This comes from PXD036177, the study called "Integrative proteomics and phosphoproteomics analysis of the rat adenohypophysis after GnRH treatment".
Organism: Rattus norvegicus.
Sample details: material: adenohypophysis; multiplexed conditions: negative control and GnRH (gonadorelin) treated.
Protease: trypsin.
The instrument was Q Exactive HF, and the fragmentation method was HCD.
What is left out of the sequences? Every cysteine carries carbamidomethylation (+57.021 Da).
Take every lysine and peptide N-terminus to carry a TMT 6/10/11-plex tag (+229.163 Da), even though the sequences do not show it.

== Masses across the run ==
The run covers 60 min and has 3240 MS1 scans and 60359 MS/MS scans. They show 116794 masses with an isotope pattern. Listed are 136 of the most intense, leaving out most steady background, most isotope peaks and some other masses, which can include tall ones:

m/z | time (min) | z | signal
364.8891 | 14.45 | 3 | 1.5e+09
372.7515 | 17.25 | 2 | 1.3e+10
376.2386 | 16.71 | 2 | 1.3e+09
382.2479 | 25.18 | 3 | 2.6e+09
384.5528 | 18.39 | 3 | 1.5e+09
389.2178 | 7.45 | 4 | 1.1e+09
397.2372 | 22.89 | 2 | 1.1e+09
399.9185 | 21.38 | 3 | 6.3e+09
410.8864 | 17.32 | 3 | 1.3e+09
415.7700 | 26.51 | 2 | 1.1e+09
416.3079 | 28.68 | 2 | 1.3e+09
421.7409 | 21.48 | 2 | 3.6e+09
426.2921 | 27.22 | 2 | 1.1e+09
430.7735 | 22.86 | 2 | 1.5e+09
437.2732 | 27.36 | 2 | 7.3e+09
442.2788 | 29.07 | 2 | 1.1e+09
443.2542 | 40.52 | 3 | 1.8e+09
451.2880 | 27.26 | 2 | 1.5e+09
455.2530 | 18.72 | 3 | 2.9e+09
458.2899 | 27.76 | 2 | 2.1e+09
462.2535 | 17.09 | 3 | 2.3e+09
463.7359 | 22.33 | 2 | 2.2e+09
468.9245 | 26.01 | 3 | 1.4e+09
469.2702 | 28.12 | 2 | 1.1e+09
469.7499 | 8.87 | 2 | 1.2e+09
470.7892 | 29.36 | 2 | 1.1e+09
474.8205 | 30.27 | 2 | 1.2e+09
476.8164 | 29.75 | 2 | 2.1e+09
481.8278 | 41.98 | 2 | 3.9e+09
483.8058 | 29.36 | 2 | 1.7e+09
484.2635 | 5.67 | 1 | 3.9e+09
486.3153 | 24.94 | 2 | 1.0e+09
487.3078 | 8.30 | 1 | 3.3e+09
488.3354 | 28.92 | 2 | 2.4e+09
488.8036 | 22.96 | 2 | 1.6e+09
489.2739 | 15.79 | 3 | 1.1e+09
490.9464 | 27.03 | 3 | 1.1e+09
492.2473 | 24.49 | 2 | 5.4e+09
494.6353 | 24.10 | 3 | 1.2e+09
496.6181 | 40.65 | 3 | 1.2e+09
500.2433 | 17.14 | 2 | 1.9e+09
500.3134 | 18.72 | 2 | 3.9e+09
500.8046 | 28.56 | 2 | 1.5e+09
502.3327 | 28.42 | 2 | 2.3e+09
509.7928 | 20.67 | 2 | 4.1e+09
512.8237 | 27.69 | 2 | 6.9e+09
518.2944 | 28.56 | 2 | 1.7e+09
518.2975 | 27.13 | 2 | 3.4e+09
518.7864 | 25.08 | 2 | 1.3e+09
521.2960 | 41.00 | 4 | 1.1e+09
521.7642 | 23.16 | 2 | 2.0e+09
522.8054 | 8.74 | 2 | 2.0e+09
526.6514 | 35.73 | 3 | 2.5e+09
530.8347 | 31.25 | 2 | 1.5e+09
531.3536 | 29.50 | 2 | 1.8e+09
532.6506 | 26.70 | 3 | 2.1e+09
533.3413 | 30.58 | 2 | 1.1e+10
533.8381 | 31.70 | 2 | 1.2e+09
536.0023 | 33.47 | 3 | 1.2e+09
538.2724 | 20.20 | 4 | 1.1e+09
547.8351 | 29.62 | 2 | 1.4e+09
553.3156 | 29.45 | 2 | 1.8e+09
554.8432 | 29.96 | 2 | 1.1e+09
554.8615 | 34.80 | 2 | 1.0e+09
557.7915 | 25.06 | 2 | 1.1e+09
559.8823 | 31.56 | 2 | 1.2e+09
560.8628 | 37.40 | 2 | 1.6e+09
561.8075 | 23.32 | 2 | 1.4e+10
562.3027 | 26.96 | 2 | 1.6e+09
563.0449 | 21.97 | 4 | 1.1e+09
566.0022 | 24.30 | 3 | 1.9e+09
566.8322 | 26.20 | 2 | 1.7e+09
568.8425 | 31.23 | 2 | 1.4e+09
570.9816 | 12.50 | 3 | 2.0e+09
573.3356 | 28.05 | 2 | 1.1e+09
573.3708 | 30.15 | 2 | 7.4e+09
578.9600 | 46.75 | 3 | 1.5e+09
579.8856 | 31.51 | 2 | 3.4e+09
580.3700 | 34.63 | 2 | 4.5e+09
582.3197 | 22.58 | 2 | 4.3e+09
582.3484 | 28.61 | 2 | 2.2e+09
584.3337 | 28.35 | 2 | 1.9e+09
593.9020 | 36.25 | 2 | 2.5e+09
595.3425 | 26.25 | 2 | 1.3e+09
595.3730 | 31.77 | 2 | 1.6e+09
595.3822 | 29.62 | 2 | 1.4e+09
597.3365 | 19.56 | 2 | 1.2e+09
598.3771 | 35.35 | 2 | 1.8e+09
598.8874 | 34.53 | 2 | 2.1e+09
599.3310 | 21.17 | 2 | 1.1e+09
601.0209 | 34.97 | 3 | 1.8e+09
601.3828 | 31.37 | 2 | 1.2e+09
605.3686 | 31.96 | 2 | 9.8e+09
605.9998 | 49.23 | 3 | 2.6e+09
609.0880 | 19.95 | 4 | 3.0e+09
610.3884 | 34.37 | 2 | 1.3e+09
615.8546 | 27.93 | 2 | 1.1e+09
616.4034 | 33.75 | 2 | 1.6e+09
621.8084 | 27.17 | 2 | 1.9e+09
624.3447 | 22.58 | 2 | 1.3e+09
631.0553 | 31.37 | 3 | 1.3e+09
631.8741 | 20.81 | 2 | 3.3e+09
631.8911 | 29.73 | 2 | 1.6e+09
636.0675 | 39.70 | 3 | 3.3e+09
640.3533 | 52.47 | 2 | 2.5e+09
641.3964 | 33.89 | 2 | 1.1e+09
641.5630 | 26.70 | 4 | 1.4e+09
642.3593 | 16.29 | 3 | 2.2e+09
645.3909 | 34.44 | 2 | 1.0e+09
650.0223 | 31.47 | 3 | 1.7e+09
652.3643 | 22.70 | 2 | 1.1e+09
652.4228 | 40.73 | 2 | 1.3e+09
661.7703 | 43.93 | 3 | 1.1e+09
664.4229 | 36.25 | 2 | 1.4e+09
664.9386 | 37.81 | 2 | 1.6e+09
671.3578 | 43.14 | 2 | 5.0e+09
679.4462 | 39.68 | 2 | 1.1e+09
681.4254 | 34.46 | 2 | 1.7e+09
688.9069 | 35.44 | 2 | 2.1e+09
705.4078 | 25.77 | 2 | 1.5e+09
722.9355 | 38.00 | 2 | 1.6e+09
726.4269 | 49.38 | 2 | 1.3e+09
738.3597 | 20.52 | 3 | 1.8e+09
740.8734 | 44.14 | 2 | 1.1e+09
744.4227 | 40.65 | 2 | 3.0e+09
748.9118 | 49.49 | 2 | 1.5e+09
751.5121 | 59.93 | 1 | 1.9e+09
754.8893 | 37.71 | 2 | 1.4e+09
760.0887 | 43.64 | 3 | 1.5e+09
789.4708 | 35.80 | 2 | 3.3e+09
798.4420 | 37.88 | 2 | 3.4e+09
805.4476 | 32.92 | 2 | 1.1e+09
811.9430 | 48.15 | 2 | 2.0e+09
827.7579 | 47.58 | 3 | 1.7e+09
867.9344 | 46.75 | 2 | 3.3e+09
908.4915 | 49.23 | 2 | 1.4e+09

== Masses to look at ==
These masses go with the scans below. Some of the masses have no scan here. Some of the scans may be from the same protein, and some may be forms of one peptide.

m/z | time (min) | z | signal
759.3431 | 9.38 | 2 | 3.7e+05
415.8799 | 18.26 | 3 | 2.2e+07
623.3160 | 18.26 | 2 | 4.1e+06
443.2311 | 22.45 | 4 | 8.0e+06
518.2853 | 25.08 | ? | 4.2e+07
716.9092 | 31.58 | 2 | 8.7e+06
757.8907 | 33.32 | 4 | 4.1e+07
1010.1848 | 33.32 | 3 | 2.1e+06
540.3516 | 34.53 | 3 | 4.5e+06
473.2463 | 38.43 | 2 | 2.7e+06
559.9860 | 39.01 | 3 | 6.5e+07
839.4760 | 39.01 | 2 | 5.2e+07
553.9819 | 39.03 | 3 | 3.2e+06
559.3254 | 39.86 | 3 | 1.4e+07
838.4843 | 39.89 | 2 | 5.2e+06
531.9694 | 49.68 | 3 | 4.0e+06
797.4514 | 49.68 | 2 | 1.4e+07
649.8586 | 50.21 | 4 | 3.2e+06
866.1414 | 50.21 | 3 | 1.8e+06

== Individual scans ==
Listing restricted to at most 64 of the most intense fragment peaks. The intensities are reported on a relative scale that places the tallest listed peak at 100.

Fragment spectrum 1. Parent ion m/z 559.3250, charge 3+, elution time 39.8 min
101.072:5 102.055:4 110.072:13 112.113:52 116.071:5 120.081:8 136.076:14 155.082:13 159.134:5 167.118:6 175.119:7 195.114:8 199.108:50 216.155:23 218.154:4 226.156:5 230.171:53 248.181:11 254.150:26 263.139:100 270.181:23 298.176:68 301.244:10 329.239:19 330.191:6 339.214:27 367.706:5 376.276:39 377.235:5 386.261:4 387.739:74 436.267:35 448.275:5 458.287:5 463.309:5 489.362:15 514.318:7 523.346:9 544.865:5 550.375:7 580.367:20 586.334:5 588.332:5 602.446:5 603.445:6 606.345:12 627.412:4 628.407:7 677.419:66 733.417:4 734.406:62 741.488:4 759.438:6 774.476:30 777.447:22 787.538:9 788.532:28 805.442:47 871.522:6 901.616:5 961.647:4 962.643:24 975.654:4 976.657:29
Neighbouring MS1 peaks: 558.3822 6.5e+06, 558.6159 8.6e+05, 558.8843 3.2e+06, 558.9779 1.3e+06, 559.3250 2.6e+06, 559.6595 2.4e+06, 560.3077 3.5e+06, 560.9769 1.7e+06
Peak labels:
y1 +K: 376.276
y2 +F: 523.346
y3 +G: 580.367
y4 +P: 677.419
y4 2+: 339.214
y5 +P: 774.476
y5 2+: 387.739
y6 +P: 871.522
y6 2+: 436.267
y10 2+: 586.334
b1 +F: 377.235
b2 +A: 448.275
b4 +GT: 606.345
b6 +AG: 734.406
b7 +A: 805.442
b4-H2O: 588.332
a7: 777.447
imm(F): 120.081
cleaved tag: 230.171
Ranking:
- FAGTAGAPPPGFK (prob. 0.99)
Source protein: Store-operated calcium entry-associated regulatory factor (Saraf, Q6AYN2)

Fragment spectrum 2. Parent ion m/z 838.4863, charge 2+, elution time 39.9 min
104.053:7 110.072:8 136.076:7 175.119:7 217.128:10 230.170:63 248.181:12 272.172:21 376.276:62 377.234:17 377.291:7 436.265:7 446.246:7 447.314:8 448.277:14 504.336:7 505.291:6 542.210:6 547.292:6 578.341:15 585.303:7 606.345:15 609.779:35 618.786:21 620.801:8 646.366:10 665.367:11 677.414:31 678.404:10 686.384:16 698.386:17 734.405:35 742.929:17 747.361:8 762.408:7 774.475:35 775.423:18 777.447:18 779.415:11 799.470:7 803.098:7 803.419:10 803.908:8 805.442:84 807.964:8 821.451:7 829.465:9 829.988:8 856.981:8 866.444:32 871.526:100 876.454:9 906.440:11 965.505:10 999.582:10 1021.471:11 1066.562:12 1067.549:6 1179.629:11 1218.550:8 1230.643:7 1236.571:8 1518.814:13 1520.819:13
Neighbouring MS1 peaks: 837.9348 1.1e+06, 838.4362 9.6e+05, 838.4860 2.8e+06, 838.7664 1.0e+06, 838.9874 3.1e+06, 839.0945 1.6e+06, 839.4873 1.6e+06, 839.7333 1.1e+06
The same neutral mass as scan 1, at another charge and at about the same time. Recurring here: that scan's b4, b6, b7, y1, y4, y5, y6 and y6 2+.
Peak labels:
y1 +K: 376.276
y4 +PGF: 677.414
y5 +P: 774.475
y6 +P: 871.526
y6 2+: 436.265
y8 +GA: 999.582
b1 +F: 377.234
b2 +A: 448.277
b3 +G: 505.291
b4 +T: 606.345
b6 +AG: 734.405
b7 +A: 805.442
a7: 777.447
cleaved tag: 230.170
Ranking:
- FAGTAGAPPPGFK (prob. 0.99)
Source protein: Store-operated calcium entry-associated regulatory factor (Saraf, Q6AYN2)

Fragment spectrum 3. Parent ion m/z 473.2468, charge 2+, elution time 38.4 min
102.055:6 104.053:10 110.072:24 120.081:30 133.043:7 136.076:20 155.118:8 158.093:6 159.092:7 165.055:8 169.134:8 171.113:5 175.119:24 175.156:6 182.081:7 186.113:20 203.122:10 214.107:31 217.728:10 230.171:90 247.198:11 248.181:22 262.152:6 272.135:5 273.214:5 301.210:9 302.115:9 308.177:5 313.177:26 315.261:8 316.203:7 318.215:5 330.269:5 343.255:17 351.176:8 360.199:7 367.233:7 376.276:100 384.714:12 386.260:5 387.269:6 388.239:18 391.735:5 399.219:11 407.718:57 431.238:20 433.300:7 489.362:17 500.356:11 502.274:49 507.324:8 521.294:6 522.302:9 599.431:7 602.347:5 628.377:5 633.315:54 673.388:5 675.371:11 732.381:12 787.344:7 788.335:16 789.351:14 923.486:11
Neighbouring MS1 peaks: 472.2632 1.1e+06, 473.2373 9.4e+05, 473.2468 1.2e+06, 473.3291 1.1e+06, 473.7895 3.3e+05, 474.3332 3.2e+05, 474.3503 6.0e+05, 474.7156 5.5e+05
Peak labels: nothing assigned
Ranking: no confident match

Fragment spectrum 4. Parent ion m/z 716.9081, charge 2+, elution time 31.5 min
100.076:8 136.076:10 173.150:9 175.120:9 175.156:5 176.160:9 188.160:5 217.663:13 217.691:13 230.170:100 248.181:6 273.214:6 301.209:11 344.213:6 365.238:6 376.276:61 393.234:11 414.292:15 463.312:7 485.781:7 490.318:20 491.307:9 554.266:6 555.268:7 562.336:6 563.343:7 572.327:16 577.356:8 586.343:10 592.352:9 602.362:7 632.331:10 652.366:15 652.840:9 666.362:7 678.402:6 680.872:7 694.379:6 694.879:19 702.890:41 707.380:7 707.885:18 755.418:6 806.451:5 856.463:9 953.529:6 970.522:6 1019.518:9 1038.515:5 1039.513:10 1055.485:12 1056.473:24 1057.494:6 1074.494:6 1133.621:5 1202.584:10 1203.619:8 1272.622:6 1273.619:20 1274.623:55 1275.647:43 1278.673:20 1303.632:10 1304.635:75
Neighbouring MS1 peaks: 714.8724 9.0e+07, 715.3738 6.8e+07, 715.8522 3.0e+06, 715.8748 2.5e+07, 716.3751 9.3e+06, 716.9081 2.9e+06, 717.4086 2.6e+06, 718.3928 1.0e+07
Peak labels:
y1 +K: 376.276
y2 +S: 463.312
y3 +E: 592.352
y4 +Y: 755.418
y5 +T: 856.463
y6 +Y: 1019.518
b1 +A: 301.209
b2 +L: 414.292
b3 +Y: 577.356
b4 +T: 678.402
b6 +YE: 970.522
b7-H2O: 1039.513
a1: 273.214
imm(Y): 136.076
cleaved tag: 230.170
Ranking:
- ALYTYESK (prob. 0.99)
Source protein: Nucleoporin 205 (Nup205, A0A8I5ZJ67)

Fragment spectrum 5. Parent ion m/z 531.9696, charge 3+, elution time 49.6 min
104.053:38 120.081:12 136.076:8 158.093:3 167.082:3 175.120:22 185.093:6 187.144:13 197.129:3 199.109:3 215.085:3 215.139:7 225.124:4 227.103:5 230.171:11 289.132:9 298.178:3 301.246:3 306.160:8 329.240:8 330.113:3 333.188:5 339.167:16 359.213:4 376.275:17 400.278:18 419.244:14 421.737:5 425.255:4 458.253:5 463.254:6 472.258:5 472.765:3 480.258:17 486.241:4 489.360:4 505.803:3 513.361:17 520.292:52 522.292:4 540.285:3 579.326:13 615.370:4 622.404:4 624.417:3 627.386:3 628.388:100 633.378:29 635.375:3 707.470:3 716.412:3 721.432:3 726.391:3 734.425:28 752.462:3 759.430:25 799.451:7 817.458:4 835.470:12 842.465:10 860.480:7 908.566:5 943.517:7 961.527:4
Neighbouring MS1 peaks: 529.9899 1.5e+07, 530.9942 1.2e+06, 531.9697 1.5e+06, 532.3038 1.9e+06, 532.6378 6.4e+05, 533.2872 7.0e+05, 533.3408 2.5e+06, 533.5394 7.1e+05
Peak labels:
y1 +R: 175.120
y2 +M: 306.160
y3 +I: 419.244
y4 +T: 520.292
y5 +L: 633.378
y6 +T: 734.425
y7 +T: 835.470
b1 +V: 329.240
b2 +A: 400.278
b3 +L: 513.361
b4 +D: 628.388
b5 +M: 759.430
b6 +T: 860.480
b7 +T: 961.527
y1-NH3: 158.093
y2-NH3: 289.132
y5-H2O: 615.370
y6-H2O: 716.412
y7-H2O: 817.458
b6-H2O: 842.465
b7-H2O: 943.517
a1: 301.246
int TL-CO: 187.144
int TL-H2O: 197.129
int TL: 215.139
imm(M): 104.053
cleaved tag: 230.171
Ranking:
- VALDMTTLTIMR (prob. 0.99)
Source protein: 26S proteasome regulatory subunit 10B (Psmc6, A6KDZ6)

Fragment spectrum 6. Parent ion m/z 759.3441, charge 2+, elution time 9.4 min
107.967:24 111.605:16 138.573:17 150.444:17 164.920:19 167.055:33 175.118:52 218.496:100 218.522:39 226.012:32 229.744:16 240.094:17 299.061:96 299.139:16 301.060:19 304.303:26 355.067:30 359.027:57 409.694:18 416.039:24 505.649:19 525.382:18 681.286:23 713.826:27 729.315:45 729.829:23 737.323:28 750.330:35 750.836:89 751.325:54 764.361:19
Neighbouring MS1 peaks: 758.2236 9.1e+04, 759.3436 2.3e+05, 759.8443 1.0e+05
Peak labels: nothing assigned
Ranking: unidentified

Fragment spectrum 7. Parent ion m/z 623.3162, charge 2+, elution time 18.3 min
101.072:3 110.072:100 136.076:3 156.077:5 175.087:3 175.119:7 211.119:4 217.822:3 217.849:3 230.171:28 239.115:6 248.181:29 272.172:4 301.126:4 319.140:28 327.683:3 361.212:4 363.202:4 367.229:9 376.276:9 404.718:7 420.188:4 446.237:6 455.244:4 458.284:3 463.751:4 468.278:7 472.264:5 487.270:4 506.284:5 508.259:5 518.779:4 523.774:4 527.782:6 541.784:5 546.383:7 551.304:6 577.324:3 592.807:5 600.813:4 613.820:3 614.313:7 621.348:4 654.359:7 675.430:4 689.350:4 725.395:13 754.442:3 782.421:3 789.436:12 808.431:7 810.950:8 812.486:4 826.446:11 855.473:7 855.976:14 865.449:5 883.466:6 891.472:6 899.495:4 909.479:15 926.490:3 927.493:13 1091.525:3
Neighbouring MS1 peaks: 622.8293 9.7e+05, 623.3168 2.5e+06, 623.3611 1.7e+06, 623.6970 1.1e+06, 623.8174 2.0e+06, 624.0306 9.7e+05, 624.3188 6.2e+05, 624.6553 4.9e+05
Peak labels:
y2 +HY: 319.140
y3 +T: 420.188
b1 +H: 367.229
b2 +T: 468.278
b3 +W: 654.359
b4 +A: 725.395
b4 2+: 363.202
b5 +T: 826.446
b6 +T: 927.493
b5-H2O: 808.431
b5-H2O 2+: 404.718
b6-H2O: 909.479
b6-H2O 2+: 455.244
b7-H2O 2+: 523.774
a6: 899.495
precursor-H2O 2+: 614.313
int TH-CO: 211.119
int TH: 239.115
imm(H): 110.072
imm(Y): 136.076
cleaved tag: 230.171
Ranking:
- HTWATTHY (prob. 0.98)
Source protein: Rab effector Noc2 (Rph3al, O54880)

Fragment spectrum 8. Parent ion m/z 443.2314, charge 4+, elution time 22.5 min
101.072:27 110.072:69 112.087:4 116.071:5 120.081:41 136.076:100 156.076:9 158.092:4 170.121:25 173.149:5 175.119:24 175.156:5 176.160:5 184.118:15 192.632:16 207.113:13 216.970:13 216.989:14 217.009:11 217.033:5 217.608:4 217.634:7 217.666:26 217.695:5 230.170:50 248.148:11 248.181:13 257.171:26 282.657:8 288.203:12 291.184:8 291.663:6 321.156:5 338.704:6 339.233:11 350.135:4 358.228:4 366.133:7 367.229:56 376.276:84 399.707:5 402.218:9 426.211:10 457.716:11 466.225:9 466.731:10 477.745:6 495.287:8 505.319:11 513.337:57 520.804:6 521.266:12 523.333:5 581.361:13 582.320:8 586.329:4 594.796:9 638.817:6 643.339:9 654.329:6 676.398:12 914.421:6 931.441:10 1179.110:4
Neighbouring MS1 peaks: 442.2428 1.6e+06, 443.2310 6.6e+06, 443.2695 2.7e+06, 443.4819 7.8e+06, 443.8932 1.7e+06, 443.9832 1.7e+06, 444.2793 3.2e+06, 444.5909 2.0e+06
Peak labels:
y1 +K: 376.276
y2 +H: 513.337
y2 2+: 257.171
y3 +Y: 676.398
y3 2+: 338.704
y5 2+ +DY: 477.745
y6 2+ +S: 521.266
y7 2+ +F: 594.796
b1 +H: 367.229
b1 2+: 184.118
b2 +Q: 495.287
b2 2+: 248.148
b3 +S: 582.320
b3 2+: 291.663
b6 +FSD: 931.441
b6 2+: 466.225
b3-H2O 2+: 282.657
b5-H2O 2+: 399.707
b6-NH3: 914.421
b6-NH3 2+: 457.716
a1: 339.233
int FSD: 350.135
imm(Q): 101.072
imm(H): 110.072
imm(F): 120.081
imm(Y): 136.076
cleaved tag: 230.170
b6 2+ 13C: 466.731
Ranking:
- HQSFSDYYHK (prob. 0.99)
Source protein: Store-operated calcium entry-associated regulatory factor (Saraf, Q6AYN2)

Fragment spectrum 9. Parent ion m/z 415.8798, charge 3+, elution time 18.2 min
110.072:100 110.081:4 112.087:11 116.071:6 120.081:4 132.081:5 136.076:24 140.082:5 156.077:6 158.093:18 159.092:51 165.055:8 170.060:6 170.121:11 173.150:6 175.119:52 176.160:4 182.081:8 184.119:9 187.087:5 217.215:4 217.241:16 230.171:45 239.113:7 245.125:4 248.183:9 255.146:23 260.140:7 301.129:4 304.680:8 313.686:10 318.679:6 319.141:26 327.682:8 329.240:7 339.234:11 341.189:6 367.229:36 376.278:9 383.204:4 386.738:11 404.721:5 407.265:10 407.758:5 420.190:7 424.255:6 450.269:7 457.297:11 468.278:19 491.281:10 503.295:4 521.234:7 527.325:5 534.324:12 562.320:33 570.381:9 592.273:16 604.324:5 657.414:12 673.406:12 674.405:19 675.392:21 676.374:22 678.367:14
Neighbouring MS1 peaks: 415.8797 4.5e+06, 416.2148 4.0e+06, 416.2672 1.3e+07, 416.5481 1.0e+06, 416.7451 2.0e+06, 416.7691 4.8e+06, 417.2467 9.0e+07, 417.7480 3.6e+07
The same neutral mass as scan 7, at another charge and at about the same time. Recurring here: that scan's b1, b2, y2 and y3.
Peak labels:
y1 +Y: 182.081
y2 +H: 319.141
y3 +T: 420.190
y4 +T: 521.234
y5 +A: 592.273
b1 +H: 367.229
b1 2+: 184.119
b2 +T: 468.278
b3 2+ +W: 327.682
y2-H2O: 301.129
b2-H2O: 450.269
b3-H2O 2+: 318.679
b5-H2O 2+: 404.721
a1: 339.234
imm(H): 110.072
imm(Y): 136.076
imm(W): 159.092
cleaved tag: 230.171
Ranking:
- HTWATTHY (prob. 0.99)
Source protein: Rab effector Noc2 (Rph3al, O54880)

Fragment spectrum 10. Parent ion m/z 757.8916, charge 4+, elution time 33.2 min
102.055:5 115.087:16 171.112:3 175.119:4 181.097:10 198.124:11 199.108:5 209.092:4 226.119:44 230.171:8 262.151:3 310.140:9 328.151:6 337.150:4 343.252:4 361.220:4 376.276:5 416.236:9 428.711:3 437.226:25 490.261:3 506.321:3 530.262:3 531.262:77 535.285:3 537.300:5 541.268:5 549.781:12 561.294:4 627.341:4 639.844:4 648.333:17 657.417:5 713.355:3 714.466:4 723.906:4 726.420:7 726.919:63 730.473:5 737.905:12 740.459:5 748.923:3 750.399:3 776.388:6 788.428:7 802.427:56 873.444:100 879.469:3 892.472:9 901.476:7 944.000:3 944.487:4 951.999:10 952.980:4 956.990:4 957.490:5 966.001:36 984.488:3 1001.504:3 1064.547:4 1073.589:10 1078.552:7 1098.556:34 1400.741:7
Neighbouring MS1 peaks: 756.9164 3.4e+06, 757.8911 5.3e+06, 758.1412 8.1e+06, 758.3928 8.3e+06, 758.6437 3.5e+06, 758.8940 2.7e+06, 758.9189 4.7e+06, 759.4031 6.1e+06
Peak labels:
y1 +R: 175.119
y2 +S: 262.151
y3 +V: 361.220
y4 +E: 490.261
y6 +SA: 648.333
y7 +Q: 776.388
y8 +P: 873.444
y8 2+: 437.226
y9 +Q: 1001.504
y10 +P: 1098.556
y10 2+: 549.781
y13 2+ +PTE: 713.355
b2 +AD: 416.236
b3 +D: 531.262
b9 2+: 639.844
b11 2+ +PV: 737.905
b12 2+ +E: 802.427
b12 3+: 535.285
b14 2+ +PT: 901.476
b15 2+ +E: 966.001
b17 2+ +PQ: 1078.552
y8-NH3 2+: 428.711
y10-NH3 2+: 541.268
b14-H2O 2+: 892.472
b15-H2O 2+: 956.990
b15-NH3 2+: 957.490
int PT-CO: 171.112
int PT-H2O: 181.097
int PQ-CO: 198.124
int PT: 199.108
int PQ: 226.119
int EPT-H2O: 310.140
int EPT: 328.151
imm(E): 102.055
cleaved tag: 230.171
Ranking:
- ADDPHFRPLPVEPTEPQPQSAEVSR (prob. 0.99)
Source protein: Rab effector Noc2 (Rph3al, O54880)

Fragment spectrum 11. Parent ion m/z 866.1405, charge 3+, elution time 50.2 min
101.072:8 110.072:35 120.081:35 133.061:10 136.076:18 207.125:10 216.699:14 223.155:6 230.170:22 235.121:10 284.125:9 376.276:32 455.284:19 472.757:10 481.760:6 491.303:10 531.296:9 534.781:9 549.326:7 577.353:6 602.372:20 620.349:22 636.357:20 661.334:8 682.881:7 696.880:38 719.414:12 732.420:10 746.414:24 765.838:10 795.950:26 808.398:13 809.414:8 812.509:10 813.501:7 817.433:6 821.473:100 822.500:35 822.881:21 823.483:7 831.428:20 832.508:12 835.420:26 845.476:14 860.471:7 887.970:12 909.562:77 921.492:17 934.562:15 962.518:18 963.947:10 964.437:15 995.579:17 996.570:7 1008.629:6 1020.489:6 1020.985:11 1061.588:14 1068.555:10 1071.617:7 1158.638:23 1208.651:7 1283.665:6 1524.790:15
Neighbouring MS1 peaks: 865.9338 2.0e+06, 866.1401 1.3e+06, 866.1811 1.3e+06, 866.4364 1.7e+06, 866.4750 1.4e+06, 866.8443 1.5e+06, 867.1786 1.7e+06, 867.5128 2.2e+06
Peak labels:
y1 +K: 376.276
y3 +SN: 577.353
y5 +PF: 821.473
y6 +L: 934.562
y7 +H: 1071.617
b4: 661.334
b5 +F: 808.398
b6 +L: 921.492
b7 +F: 1068.555
b11: 1524.790
b12 2+ +H: 831.428
b13 2+ +L: 887.970
imm(Q): 101.072
imm(H): 110.072
imm(F): 120.081
cleaved tag: 230.170
Ranking:
- TSQDFLFSQLQHLPFSNK as its M+1 isotope (prob. 0.99)
Source protein: Nucleoporin 205 (Nup205, A0A8I5ZJ67)

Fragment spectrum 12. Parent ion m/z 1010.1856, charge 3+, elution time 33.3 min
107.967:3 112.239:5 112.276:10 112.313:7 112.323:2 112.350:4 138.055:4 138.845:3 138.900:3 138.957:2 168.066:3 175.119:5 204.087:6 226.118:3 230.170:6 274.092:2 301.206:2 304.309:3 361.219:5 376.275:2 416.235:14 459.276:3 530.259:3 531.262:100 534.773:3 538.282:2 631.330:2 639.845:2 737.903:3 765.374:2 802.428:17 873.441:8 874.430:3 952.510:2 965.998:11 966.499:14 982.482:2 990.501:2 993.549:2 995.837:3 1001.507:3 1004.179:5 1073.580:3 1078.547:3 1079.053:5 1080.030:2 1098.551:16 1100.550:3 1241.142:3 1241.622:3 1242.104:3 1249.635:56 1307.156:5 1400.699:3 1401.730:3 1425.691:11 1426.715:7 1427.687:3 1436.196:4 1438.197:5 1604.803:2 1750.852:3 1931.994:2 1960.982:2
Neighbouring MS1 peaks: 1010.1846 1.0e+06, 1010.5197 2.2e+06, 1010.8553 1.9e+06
Same neutral mass as scan 10, at another charge and at about the same time. The peaks in common include scan 10's b12 2+, b15 2+, b17 2+, y1, y3, y8, y9 and y10.
Peak labels:
y1 +R: 175.119
y3 +VS: 361.219
y8: 873.441
y9 +Q: 1001.507
y10 +P: 1098.551
y13 +PTE: 1425.691
y16 +PVE: 1750.852
y18 +PL: 1960.982
y22 2+: 1249.635
y23 2+ +D: 1307.156
b1 +A: 301.206
b2 +D: 416.235
b3 +D: 531.262
b5 +PH: 765.374
b7 2+ +FR: 534.773
b9 2+ +PL: 639.845
b11 2+ +PV: 737.903
b12 2+ +E: 802.428
b15 2+ +PTE: 965.998
b17 2+ +PQ: 1078.547
y22-NH3 2+: 1241.142
b9-NH3 2+: 631.330
precursor-H2O 3+: 1004.179
int PQ: 226.118
cleaved tag: 230.170
b15 2+ 13C: 966.499
b17 2+ 13C: 1079.053
Ranking:
- ADDPHFRPLPVEPTEPQPQSAEVSR (prob. 0.99)
Source protein: Rab effector Noc2 (Rph3al, O54880)

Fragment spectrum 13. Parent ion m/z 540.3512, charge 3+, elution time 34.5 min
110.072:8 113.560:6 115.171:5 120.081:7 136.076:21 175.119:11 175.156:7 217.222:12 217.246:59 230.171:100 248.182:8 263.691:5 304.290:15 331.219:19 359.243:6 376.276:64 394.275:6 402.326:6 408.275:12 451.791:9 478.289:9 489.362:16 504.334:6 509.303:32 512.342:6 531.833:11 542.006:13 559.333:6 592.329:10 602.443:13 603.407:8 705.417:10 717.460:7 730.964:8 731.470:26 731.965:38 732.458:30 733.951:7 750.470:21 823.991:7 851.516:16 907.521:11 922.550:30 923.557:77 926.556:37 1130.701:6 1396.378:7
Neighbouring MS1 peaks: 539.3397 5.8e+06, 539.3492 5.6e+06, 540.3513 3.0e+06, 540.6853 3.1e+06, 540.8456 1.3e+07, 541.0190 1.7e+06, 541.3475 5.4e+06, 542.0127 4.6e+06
Peak labels:
y1 +K: 376.276
y2 +I: 489.362
y3 +L: 602.443
y4 +D: 717.460
y4 2+: 359.243
b3 2+ +KEV: 408.275
b4 2+ +S: 451.791
b5 2+ +D: 509.303
b6 +L: 1130.701
cleaved tag: 230.171
Ranking:
- KEVSDLIK (prob. 0.99)
Source protein: Nucleoporin 205 (Nup205, A0A8I5ZJ67)

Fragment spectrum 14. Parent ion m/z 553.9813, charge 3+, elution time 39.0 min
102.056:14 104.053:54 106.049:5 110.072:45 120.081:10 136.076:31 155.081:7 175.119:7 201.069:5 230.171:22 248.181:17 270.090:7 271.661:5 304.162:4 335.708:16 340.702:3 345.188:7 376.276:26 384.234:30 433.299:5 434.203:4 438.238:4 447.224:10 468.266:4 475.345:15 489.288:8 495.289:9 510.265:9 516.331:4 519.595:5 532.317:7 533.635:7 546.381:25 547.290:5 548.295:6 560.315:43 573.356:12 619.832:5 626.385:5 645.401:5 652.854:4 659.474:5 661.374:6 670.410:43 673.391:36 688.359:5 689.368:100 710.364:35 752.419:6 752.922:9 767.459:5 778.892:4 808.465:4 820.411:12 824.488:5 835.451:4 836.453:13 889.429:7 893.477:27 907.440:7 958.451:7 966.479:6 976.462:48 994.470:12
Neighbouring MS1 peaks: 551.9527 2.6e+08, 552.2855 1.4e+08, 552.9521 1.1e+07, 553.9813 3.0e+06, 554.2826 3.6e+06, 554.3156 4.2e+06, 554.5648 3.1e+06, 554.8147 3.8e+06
Peak labels:
y1 +K: 376.276
y2 +G: 433.299
y3 +T[Dehydrated]: 516.331
y4 +G: 573.356
y5 +P: 670.410
y5 2+: 335.708
y6 +P: 767.459
y6 2+: 384.234
y7 +G: 824.488
b2 +GC: 447.224
b3 +L: 560.315
b4 +L: 673.391
b5 +Y: 836.453
b6 +G: 893.477
a3: 532.317
a4: 645.401
a5: 808.465
imm(Y): 136.076
cleaved tag: 230.171
Ranking:
- GCLLYGPPGT[Dehydrated]GK (prob. 0.90)
Source protein: 26S proteasome regulatory subunit 10B (Psmc6, A6KDZ6)

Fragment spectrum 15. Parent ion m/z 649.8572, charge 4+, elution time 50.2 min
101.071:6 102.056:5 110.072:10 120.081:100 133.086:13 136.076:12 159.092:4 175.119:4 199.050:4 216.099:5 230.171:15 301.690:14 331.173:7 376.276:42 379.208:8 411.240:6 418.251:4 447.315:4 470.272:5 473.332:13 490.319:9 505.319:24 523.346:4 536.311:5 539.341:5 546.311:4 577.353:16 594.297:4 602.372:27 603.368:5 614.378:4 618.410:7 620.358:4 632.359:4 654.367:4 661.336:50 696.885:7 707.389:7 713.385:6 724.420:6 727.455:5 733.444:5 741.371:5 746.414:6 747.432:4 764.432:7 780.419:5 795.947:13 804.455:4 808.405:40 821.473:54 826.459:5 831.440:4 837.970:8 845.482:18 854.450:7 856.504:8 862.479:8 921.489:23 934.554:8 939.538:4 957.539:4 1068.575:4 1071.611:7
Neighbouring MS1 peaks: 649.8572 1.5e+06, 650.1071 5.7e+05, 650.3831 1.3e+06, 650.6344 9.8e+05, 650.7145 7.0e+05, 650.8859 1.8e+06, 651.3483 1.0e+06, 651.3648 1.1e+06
Peak labels:
y1 +K: 376.276
y2 +N: 490.319
y3 +S: 577.353
y4 +F: 724.420
y5 +P: 821.473
y5 2+: 411.240
y6 +L: 934.554
y7 +H: 1071.611
y7 2+: 536.311
y11 2+: 764.432
y12 2+ +F: 837.970
b2 +TS: 418.251
b3 +Q: 546.311
b4 +D: 661.336
b5 +F: 808.405
b6 +L: 921.489
y4-NH3: 707.389
y5-NH3: 804.455
int SQ: 216.099
int LQH: 379.208
imm(Q): 101.071
imm(H): 110.072
imm(F): 120.081
cleaved tag: 230.171
Ranking:
- TSQDFLFSQLQHLPFSNK as its M+1 isotope (prob. 0.99)
Source protein: Nucleoporin 205 (Nup205, A0A8I5ZJ67)

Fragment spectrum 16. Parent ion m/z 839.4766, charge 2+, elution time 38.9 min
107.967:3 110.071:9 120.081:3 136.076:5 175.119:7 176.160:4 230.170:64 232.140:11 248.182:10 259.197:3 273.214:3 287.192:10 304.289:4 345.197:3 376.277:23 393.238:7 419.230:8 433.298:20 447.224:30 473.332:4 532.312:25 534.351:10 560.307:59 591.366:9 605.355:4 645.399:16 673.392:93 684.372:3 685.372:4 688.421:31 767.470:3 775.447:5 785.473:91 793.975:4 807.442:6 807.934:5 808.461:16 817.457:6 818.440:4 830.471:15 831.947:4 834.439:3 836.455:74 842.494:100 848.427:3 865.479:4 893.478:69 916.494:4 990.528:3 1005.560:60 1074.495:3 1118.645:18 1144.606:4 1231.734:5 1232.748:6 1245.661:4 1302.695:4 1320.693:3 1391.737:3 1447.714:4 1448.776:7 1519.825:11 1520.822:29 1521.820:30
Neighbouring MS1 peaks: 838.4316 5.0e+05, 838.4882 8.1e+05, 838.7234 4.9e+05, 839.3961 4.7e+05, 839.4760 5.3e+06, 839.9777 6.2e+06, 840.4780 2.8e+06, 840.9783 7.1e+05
Relative to scan 14, this peptide measures about 18.02 Da heavier. Recurring here: that scan's b2, b3, b4, b5, b6, y1 and y2. Moved by the same mass, divided by the ion's charge: scan 14's y3 to 534.351, y4 to 591.366, y5 to 688.421, y6 to 785.473, y6 2+ to 393.238.
Peak labels:
y1 +K: 376.277
y2 +G: 433.298
y3 +T: 534.351
y4 +G: 591.366
y5 +P: 688.421
y6 +P: 785.473
y6 2+: 393.238
y7 +G: 842.494
y8 +Y: 1005.560
y9 +L: 1118.645
y10 +L: 1231.734
b1 +G: 287.192
b2 +C: 447.224
b3 +L: 560.307
b4 +L: 673.392
b5 +Y: 836.455
b6 +G: 893.478
b7 +P: 990.528
b9 +PG: 1144.606
b10 +T: 1245.661
y6-H2O: 767.470
b5-H2O: 818.440
a1: 259.197
a2: 419.230
a3: 532.312
a4: 645.399
a5: 808.461
a6: 865.479
precursor-H2O 2+: 830.471
imm(Y): 136.076
cleaved tag: 230.170
y10 13C: 1232.748
Ranking:
- GCLLYGPPGTGK (prob. 0.99)
Source protein: 26S proteasome regulatory subunit 10B (Psmc6, A6KDZ6)

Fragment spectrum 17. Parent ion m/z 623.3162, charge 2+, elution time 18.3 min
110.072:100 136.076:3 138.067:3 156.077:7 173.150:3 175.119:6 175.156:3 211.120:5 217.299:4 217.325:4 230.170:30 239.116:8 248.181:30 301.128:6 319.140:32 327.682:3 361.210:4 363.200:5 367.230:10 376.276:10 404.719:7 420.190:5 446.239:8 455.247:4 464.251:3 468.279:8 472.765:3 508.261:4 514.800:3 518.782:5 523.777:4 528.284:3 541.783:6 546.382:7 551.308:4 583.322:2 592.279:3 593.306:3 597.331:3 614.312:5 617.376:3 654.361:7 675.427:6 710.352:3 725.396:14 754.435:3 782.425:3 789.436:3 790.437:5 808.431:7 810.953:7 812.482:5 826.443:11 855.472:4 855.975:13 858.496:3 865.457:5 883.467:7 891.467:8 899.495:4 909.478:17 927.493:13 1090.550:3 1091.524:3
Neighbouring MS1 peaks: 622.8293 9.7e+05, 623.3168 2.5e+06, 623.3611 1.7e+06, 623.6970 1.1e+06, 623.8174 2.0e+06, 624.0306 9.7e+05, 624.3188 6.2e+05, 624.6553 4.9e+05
Same precursor as scan 7 and at about the same time. The peaks in common include scan 7's b2, b3, b4, b4 2+, b5, b6, y2 and y3.
Peak labels:
y2 +HY: 319.140
y3 +T: 420.190
y5 +AT: 592.279
b1 +H: 367.230
b2 +T: 468.279
b3 +W: 654.361
b4 +A: 725.396
b4 2+: 363.200
b5 +T: 826.443
b6 +T: 927.493
b6 2+: 464.251
y2-H2O: 301.128
b5-H2O: 808.431
b5-H2O 2+: 404.719
b6-H2O: 909.478
b6-H2O 2+: 455.247
b7-H2O 2+: 523.777
a6: 899.495
precursor-H2O 2+: 614.312
int TH-CO: 211.120
int TH: 239.116
imm(H): 110.072
imm(Y): 136.076
cleaved tag: 230.170
Ranking:
- HTWATTHY (prob. 0.99)
Source protein: Rab effector Noc2 (Rph3al, O54880)

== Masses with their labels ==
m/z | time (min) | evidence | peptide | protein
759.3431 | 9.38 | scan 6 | not assigned | -
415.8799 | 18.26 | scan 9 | HTWATTHY | Rph3al
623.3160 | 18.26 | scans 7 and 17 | HTWATTHY | Rph3al
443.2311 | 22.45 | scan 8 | HQSFSDYYHK | Saraf
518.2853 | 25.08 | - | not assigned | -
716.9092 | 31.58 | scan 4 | ALYTYESK | Nup205
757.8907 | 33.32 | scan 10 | ADDPHFRPLPVEPTEPQPQSAEVSR | Rph3al
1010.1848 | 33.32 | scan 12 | ADDPHFRPLPVEPTEPQPQSAEVSR | Rph3al
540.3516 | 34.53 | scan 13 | KEVSDLIK | Nup205
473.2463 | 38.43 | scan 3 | not assigned | -
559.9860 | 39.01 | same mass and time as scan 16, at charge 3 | GCLLYGPPGTGK | Psmc6
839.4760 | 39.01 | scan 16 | GCLLYGPPGTGK | Psmc6
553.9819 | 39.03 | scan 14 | GCLLYGPPGT[Dehydrated]GK | Psmc6
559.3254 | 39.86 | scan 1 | FAGTAGAPPPGFK | Saraf
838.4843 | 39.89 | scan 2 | FAGTAGAPPPGFK | Saraf
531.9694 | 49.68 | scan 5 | VALDMTTLTIMR | Psmc6
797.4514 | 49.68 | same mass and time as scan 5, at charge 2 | VALDMTTLTIMR | Psmc6
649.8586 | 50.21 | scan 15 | TSQDFLFSQLQHLPFSNK as its M+1 isotope | Nup205
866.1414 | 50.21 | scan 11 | TSQDFLFSQLQHLPFSNK as its M+1 isotope | Nup205

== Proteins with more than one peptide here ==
- Scans 1, 2 and 8: 2 peptides of Store-operated calcium entry-associated regulatory factor (Saraf, Q6AYN2). These scans cover residues 153-162 and 212-224 of its 334 residues.
- Scans 4, 11, 13 and 15: 3 peptides of Nucleoporin 205 (Nup205, A0A8I5ZJ67). These scans cover residues 256-263, 1127-1144 and 1590-1597 of its 2049 residues.
- Scans 5, 14 and 16: 2 peptides of 26S proteasome regulatory subunit 10B (Psmc6, A6KDZ6). These scans cover residues 112-123 and 183-194 of its 403 residues.
- Scans 7, 9, 10, 12 and 17: 2 peptides of Rab effector Noc2 (Rph3al, O54880). These scans cover residues 172-196 and 295-302 of its 302 residues.